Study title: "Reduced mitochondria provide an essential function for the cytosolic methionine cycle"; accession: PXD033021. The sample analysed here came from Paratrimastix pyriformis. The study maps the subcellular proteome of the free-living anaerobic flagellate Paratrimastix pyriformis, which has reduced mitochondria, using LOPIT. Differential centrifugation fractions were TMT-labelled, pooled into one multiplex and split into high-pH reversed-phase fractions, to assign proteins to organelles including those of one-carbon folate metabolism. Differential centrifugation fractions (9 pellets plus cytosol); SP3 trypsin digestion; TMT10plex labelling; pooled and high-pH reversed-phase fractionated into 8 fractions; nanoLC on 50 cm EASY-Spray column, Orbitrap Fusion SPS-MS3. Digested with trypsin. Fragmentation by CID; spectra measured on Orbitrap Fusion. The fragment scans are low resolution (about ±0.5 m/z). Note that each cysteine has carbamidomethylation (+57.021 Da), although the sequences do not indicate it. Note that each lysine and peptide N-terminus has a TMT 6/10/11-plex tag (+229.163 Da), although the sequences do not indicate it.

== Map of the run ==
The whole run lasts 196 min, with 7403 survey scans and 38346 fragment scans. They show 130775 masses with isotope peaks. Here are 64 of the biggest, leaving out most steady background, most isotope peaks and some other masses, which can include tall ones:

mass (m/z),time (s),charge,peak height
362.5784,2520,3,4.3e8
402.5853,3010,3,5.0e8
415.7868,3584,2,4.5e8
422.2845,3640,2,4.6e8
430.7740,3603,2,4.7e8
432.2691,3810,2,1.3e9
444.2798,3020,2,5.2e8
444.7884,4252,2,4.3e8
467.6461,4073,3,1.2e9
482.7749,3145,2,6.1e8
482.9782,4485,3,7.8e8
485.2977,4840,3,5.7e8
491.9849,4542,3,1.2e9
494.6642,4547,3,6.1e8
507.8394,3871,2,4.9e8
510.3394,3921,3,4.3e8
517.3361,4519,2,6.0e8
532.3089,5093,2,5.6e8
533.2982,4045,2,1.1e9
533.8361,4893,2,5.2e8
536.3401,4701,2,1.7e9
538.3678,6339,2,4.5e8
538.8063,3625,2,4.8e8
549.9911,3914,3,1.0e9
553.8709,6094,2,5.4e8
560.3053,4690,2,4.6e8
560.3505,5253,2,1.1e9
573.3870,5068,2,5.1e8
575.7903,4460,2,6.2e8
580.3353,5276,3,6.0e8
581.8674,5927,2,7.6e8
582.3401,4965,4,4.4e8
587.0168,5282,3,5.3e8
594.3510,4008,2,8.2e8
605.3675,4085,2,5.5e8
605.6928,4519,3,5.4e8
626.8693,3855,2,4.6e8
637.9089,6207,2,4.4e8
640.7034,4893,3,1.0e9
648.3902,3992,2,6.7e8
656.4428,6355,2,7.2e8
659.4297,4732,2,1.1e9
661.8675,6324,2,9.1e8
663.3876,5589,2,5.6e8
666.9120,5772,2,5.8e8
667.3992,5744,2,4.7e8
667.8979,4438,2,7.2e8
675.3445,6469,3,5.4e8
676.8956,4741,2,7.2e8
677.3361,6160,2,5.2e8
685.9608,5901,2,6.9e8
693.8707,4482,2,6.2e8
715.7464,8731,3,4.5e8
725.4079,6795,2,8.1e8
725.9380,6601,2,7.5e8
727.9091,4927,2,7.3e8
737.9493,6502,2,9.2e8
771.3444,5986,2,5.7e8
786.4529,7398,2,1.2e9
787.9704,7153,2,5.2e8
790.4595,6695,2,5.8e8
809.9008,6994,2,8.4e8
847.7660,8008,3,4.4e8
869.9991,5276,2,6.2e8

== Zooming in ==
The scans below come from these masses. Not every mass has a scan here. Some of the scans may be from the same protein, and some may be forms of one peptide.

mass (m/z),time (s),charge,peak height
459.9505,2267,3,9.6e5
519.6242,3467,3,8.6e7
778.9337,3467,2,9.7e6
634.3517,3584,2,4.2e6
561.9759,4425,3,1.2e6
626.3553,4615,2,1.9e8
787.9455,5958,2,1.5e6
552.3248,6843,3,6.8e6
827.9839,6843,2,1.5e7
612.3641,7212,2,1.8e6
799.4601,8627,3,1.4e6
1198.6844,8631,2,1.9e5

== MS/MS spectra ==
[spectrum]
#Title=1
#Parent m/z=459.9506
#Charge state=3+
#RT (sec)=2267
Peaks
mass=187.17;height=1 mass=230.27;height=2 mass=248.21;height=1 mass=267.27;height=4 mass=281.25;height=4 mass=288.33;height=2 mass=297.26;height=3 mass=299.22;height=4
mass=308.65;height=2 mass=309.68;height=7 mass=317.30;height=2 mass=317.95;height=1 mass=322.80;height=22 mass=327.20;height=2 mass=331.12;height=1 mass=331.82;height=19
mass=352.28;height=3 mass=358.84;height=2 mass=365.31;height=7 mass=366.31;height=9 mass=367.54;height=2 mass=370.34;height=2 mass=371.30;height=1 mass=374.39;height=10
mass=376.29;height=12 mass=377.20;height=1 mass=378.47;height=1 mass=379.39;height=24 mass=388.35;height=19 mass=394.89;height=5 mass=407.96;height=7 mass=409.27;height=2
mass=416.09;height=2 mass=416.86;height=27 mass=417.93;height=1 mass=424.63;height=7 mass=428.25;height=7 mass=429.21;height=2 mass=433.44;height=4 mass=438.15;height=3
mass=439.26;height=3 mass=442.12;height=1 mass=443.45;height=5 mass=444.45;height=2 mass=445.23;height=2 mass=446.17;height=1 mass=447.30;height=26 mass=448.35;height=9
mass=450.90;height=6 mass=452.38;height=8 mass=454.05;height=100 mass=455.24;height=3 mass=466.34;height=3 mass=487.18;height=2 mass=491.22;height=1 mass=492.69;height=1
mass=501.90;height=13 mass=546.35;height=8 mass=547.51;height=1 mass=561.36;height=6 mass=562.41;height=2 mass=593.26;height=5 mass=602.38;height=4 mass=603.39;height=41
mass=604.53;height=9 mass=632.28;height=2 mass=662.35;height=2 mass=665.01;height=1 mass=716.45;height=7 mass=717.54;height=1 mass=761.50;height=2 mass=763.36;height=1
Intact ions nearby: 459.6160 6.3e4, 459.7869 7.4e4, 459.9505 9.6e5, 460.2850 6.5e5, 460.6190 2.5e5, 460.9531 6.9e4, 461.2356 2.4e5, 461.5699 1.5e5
Candidates:
  HGHTIGVAK	near certain, 99%
Protein: 40S ribosomal protein S18 (PAPYR_10026, A0ABQ8U6V7)
Peak annotations: p-H2O 3+ 454.05 | y4 603.39 | b6 2+ 416.86 | y2 447.30 | b5-H2O 2+ 379.39 | b4-H2O 2+ 322.80 | b4 2+ 331.82 | b5 2+ 388.35 | b8 2+ 501.90 | y1 376.29 | y4 M+1 604.53 | y2 M+1 448.35 | y3 546.35 | y5 716.45 | b3 561.36 | b7 2+ 466.34 | y5 2+ 358.84 | b4 662.35 | b3 M+1 562.41 | y5 M+1 717.54 | y1 M+1 377.20 | y3 M+1 547.51

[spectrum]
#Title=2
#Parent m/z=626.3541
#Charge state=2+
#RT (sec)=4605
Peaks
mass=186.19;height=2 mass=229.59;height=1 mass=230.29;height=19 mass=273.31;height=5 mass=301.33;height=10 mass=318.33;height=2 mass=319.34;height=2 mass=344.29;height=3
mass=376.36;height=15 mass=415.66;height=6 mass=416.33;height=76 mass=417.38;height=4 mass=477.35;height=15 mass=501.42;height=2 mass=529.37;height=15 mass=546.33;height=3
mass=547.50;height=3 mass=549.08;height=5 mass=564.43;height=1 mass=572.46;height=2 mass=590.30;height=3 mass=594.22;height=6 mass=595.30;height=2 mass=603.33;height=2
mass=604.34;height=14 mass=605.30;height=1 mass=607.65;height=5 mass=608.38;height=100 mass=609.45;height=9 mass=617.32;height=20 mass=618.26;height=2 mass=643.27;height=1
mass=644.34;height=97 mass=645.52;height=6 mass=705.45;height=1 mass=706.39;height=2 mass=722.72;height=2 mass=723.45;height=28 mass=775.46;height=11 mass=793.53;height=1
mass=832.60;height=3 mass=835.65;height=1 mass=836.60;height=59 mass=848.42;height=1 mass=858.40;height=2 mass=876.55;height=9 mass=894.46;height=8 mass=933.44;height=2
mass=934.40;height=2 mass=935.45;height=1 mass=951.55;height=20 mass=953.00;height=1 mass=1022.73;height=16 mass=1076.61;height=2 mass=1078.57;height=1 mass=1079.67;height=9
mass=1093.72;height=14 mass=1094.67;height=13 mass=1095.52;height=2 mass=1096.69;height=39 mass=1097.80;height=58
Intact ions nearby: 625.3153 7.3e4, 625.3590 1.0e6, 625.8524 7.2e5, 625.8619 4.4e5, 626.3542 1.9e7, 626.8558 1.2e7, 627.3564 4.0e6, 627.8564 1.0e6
Candidates:
  ADIDMTK	near certain, 99%
Protein: 40S ribosomal protein S18 (PAPYR_10026, A0ABQ8U6V7)
Peak annotations: y3 608.38 | b4 644.34 | b2 416.33 | y5 836.60 | y4 723.45 | y6 951.55 | p-H2O 2+ 617.32 | y1 376.36 | y2 477.35 | b3 529.37 | b5 775.46 | b1 301.33 | y3 M+1 609.45 | b6 876.55 | b4 M+1 645.52 | a1 273.31 | b2 M+1 417.38 | a3 501.42 | b6-H2O 858.40

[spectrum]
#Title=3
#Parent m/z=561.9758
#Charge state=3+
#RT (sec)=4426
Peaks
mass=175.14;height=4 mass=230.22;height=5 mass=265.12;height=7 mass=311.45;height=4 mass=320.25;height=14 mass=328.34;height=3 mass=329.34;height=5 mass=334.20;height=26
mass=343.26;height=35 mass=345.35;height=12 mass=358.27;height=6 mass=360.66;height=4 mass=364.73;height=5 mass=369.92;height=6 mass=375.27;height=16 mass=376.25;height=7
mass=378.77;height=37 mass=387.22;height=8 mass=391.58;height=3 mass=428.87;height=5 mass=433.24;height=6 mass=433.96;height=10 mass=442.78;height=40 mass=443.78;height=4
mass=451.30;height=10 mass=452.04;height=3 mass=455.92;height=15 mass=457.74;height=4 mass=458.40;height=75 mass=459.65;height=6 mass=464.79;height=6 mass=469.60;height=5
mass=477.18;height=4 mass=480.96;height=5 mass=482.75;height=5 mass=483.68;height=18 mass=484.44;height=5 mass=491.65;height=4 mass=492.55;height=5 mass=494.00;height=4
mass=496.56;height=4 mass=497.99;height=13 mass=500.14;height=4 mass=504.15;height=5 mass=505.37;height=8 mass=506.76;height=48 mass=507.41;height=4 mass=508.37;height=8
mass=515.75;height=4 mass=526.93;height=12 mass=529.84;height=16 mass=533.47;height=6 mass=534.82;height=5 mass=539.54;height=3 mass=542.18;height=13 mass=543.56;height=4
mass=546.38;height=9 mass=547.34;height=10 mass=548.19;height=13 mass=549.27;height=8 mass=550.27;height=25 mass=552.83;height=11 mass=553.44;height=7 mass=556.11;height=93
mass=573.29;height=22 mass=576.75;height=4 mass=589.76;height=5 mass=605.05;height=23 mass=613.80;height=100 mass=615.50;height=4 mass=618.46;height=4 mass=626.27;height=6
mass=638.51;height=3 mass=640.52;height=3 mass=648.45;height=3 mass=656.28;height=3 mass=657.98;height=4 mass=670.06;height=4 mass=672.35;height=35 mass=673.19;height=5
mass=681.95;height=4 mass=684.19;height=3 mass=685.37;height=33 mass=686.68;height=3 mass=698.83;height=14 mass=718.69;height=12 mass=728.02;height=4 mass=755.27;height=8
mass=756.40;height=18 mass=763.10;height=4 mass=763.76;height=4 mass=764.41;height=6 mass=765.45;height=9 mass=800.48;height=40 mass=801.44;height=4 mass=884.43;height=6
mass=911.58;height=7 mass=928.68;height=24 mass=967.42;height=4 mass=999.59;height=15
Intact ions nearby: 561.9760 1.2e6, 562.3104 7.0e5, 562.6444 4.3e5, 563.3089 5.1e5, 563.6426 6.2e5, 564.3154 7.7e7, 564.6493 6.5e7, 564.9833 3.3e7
Candidates:
  QW(+3.99)HAQQVDIGIR	very likely, 90%
Protein: 40S ribosomal protein S18 (PAPYR_10026, A0ABQ8U6V7)
Peak annotations: b8 2+ 613.80 | y4 458.40 | b6 2+ 506.76 | b5 2+ 442.78 | y7 800.48 | b4 2+ 378.77 | y6 672.35 | b3 2+ 343.26 | b3 685.37 | y8 928.68 | b8-H2O 2+ 605.05 | y5 573.29 | b4 756.40 | y8-H2O 2+ 455.92 | y9 999.59 | b10 2+ 698.83 | b6-H2O 2+ 497.99 | b2 548.19 | y3 345.35 | b7-H2O 2+ 547.34 | b11 2+ 755.27 | b5 884.43 | b1 358.27 | y6 M+1 673.19 | y7 M+1 801.44 | y1 175.14

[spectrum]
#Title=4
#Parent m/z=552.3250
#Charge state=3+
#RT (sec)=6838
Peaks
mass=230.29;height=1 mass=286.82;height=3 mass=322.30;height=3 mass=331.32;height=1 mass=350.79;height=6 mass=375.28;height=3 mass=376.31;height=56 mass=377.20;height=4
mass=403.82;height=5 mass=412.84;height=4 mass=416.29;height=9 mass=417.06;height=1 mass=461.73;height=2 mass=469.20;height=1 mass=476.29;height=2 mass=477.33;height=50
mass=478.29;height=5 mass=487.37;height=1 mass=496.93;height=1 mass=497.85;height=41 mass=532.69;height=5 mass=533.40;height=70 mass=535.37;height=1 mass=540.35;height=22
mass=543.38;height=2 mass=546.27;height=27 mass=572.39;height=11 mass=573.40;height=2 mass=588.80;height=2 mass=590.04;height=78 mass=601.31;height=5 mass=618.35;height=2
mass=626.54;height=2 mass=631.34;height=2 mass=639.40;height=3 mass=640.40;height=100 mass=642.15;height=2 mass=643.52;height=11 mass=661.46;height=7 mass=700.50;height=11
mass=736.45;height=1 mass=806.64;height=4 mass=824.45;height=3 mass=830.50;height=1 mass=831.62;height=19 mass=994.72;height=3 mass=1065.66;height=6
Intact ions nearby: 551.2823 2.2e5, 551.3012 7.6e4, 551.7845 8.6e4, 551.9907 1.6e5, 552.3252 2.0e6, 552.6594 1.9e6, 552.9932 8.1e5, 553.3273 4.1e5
Candidates:
  GTVNVMYALTK	near certain, 99%
Protein: 40S ribosomal protein S18 (PAPYR_10026, A0ABQ8U6V7)
Peak annotations: b10 2+ 640.40 | b9 2+ 590.04 | b8 2+ 533.40 | y1 376.31 | y2 477.33 | b7 2+ 497.85 | p-H2O 3+ 546.27 | b6 831.62 | y4-H2O 643.52 | b5 700.50 | y3-H2O 572.39 | b6 2+ 416.29 | y4 661.46 | b8 1065.66 | b5 2+ 350.79 | y5-H2O 2+ 403.82 | b4 601.31 | y1 M+1 377.20 | y5 2+ 412.84 | b7 994.72 | y5 824.45 | y3-H2O M+1 573.40

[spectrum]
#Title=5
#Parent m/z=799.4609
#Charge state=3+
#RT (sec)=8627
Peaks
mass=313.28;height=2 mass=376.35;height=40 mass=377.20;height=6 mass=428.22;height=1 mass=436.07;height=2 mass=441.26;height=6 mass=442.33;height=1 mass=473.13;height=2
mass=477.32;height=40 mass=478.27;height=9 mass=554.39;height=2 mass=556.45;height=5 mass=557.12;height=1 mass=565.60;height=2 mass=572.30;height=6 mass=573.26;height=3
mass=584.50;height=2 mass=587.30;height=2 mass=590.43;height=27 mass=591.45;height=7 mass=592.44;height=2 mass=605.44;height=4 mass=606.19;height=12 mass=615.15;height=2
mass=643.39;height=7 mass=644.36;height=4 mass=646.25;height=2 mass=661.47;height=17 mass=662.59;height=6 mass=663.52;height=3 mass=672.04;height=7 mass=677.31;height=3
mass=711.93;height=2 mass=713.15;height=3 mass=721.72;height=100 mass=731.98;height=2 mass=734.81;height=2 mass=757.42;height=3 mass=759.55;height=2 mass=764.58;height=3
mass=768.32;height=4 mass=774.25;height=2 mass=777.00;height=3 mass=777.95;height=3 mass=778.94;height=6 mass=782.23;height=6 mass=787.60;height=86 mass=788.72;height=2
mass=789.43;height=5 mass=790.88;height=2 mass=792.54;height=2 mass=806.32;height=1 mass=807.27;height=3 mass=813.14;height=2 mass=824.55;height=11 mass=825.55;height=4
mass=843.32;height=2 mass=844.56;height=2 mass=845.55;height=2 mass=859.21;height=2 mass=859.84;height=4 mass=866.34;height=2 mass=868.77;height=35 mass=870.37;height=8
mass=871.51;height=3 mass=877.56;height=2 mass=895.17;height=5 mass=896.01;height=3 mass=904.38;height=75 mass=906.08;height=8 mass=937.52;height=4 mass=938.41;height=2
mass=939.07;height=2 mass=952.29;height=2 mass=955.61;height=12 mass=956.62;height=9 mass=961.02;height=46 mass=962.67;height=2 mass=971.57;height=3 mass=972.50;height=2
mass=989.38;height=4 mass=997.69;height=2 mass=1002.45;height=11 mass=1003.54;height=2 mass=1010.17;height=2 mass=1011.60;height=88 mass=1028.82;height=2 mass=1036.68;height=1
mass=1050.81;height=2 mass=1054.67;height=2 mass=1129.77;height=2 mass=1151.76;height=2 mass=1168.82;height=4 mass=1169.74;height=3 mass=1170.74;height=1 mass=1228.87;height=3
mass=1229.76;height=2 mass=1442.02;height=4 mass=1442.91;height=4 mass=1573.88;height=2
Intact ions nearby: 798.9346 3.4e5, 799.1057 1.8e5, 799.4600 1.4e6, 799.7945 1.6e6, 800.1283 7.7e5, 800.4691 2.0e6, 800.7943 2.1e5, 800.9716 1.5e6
Compared with scan 4, the neutral mass is about 741.41 Da heavier. Recurring here: scan 4's y1, y2, y4 and y5. Shifted by that mass, divided by the ion's charge: that scan's b5 2+ to 721.72 (b12 2+ here), b7 2+ to 868.77 (b14 2+ here), b8 2+ to 904.38 (b15 2+ here), b9 2+ to 961.02 (b16 2+ here).
Candidates:
  VVNTNITGTVNVMYALTK	near certain, 99%
Protein: 40S ribosomal protein S18 (PAPYR_10026, A0ABQ8U6V7)
Peak annotations: b12 2+ 721.72 | b15 2+ 904.38 | b16 2+ 961.02 | y2 477.32 | y1 376.35 | b14 2+ 868.77 | y3 590.43 | y4 661.47 | b10-H2O 2+ 606.19 | y6 955.61 | y5 824.55 | b17-H2O 2+ or b17-NH3 2+ 1002.45 | y6 M+1 956.62 | y2 M+1 478.27 | b6 870.37 | y3 M+1 591.45 | b4 643.39 | b11 2+ 672.04 | y1 M+1 377.20 | y4 M+1 662.59 | b9-H2O 2+ 556.45 | y6-H2O 937.52 | y8 1168.82 | y5 M+1 825.55 | b4 M+1 644.36 | b10 1228.87 | y8 M+1 1169.74 | b5 757.42 | b6 M+1 871.51 | b7 971.57 | y6-H2O M+1 938.41 | b9 1129.77 | b10 M+1 1229.76 | y14 2+ 877.56 | b7 M+1 972.50

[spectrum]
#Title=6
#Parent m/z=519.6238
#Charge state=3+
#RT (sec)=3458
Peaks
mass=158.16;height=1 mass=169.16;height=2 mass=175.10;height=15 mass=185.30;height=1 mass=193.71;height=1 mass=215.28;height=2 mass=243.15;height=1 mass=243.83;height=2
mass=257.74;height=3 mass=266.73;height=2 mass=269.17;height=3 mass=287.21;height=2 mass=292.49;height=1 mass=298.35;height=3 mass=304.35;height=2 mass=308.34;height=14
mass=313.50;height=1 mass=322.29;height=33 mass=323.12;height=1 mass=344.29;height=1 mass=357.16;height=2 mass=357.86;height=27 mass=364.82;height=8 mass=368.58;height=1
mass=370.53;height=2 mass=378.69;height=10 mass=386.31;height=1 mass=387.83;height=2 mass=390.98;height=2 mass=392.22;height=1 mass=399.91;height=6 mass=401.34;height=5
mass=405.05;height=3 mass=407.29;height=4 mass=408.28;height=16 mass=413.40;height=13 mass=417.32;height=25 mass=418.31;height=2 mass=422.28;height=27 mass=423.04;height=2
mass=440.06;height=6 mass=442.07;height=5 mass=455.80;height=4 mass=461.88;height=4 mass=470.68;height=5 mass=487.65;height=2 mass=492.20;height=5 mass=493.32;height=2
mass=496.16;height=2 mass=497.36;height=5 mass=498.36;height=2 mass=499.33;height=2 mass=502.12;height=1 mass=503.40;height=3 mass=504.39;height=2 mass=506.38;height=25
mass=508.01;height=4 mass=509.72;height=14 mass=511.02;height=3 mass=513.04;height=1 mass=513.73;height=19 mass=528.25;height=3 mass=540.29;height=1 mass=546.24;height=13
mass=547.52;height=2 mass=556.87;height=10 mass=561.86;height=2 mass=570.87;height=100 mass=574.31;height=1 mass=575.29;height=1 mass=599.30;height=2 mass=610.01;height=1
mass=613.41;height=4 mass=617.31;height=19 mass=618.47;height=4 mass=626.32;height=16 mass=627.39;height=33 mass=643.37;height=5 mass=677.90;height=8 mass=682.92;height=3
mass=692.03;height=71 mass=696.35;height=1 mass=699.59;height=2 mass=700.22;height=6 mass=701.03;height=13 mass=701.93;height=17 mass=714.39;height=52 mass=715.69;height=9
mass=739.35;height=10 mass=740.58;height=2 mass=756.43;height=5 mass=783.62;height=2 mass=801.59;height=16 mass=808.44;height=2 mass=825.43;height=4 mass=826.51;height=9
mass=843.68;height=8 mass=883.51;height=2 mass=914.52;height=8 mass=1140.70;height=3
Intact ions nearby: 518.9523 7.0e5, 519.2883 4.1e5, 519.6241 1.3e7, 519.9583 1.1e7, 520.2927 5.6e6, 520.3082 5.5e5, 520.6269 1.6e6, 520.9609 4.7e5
Candidates:
  RAGELSPAEIER	near certain, 99%
Protein: 40S ribosomal protein S18 (PAPYR_10026, A0ABQ8U6V7)
Peak annotations: b9 2+ 570.87 | b11 2+ 692.03 | y6 714.39 | b10 2+ 627.39 | b4 2+ 322.29 | y6 2+ 357.86 | b6 2+ 422.28 | b8 2+ 506.38 | y3 417.32 | y5 617.31 | b4-NH3 626.32 | y1 175.10 | y4 546.24 | b6-H2O 2+ 413.40 | b5 2+ 378.69 | b5-NH3 739.35 | b6-NH3 826.51 | y8 914.52 | b4 643.37 | b7 2+ 470.68 | y7 2+ 401.34 | b5 756.43 | y5 M+1 618.47 | b3 2+ 257.74 | b9 1140.70 | y4-H2O 528.25 | y2-NH3 287.21 | y3 M+1 418.31

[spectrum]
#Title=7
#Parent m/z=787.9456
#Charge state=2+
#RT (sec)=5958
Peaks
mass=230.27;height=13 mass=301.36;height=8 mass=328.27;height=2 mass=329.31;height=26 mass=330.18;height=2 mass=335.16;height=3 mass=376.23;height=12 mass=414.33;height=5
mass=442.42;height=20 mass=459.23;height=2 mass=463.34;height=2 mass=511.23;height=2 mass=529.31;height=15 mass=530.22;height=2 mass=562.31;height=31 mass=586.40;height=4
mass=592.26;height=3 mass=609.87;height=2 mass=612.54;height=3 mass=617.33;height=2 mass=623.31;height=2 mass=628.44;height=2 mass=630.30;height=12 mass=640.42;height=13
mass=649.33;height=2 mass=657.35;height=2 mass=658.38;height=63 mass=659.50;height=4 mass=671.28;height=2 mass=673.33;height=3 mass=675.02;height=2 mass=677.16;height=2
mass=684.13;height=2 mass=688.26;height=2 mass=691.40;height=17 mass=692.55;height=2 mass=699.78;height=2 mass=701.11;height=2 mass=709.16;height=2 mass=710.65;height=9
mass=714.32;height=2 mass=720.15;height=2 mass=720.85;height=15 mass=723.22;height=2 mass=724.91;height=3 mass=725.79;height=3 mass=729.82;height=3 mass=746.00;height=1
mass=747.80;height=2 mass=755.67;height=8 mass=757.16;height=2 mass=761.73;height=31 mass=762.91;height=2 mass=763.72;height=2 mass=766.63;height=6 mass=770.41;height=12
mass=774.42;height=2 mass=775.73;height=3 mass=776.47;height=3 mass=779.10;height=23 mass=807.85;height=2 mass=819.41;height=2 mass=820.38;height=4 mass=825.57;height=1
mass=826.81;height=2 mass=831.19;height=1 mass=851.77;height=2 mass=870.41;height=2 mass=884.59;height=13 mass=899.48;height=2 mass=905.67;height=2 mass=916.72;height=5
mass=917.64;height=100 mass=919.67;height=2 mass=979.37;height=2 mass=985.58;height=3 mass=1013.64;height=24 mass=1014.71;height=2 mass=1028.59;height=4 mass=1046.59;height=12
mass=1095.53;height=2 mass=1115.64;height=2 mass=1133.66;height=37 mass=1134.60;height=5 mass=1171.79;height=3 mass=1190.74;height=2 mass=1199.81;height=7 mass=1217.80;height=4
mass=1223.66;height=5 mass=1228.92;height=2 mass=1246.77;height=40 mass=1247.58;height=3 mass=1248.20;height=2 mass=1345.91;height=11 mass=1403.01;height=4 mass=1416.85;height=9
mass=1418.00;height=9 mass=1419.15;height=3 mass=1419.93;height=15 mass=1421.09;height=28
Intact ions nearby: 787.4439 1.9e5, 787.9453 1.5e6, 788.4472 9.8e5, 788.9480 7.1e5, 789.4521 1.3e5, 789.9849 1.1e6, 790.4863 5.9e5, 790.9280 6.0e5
Candidates:
  VISEPEEWK	near certain, 99%
Protein: 40S ribosomal protein S18 (PAPYR_10026, A0ABQ8U6V7)
Peak annotations: y5 917.64 | b4 658.38 | y8 1246.77 | y7 1133.66 | y2 562.31 | b1 329.31 | b7 1013.64 | p-H2O 2+ 779.10 | b2 442.42 | y3 691.40 | b3 529.31 | b6 884.59 | b4-H2O 640.42 | y1 376.23 | y6 1046.59 | a1 301.36 | b5 755.67 | b8 1199.81 | y7 M+1 1134.60 | a2 414.33 | y4 820.38 | b4 M+1 659.50 | y6-H2O 1028.59 | y3-H2O 673.33 | y8 M+1 1247.58 | a7 985.58 | y5-H2O 899.48 | y7-H2O 1115.64 | b3 M+1 530.22 | y3 M+1 692.55 | b7 M+1 1014.71

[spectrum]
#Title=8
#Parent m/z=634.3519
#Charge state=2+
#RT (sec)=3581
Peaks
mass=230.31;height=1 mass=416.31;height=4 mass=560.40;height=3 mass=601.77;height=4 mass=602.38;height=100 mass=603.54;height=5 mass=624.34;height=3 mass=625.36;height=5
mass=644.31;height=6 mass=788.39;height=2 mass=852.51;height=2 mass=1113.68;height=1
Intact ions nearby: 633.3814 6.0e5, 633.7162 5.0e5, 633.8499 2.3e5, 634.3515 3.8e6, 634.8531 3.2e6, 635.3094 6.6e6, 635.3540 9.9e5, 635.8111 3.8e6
Compared with scan 2, the neutral mass is about 16.00 Da heavier. The peaks in common include that scan's b2 and b4. Moved by the same mass: that scan's y3 to 624.34, y5 to 852.51.
Candidates:
  ADIDM(+15.99)TK	very likely, 90%
Protein: 40S ribosomal protein S18 (PAPYR_10026, A0ABQ8U6V7)
Peak annotations: b4 644.31 | p-H2O 2+ 625.36 | b2 416.31 | y3 624.34 | y5 852.51

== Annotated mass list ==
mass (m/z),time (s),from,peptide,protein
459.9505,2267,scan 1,HGHTIGVAK,40S ribosomal protein S18 (A0ABQ8U6V7)
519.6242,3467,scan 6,RAGELSPAEIER,40S ribosomal protein S18 (A0ABQ8U6V7)
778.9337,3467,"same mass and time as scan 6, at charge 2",RAGELSPAEIER,40S ribosomal protein S18 (A0ABQ8U6V7)
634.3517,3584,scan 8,ADIDM(+15.99)TK,40S ribosomal protein S18 (A0ABQ8U6V7)
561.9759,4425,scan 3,QW(+3.99)HAQQVDIGIR,40S ribosomal protein S18 (A0ABQ8U6V7)
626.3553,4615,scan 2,ADIDMTK,40S ribosomal protein S18 (A0ABQ8U6V7)
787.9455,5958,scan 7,VISEPEEWK,40S ribosomal protein S18 (A0ABQ8U6V7)
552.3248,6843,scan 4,GTVNVMYALTK,40S ribosomal protein S18 (A0ABQ8U6V7)
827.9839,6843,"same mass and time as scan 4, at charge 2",GTVNVMYALTK,40S ribosomal protein S18 (A0ABQ8U6V7)
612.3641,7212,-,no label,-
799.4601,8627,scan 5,VVNTNITGTVNVMYALTK,40S ribosomal protein S18 (A0ABQ8U6V7)
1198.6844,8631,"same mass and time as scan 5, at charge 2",VVNTNITGTVNVMYALTK,40S ribosomal protein S18 (A0ABQ8U6V7)

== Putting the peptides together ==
- Scans 1, 2, 3, 4, 5, 6, 7 and 8: 7 peptides of 40S ribosomal protein S18 (PAPYR_10026, A0ABQ8U6V7). These scans cover residues 71-88, 104-122, 126-134, 153-164 and 198-206 of its 215 residues.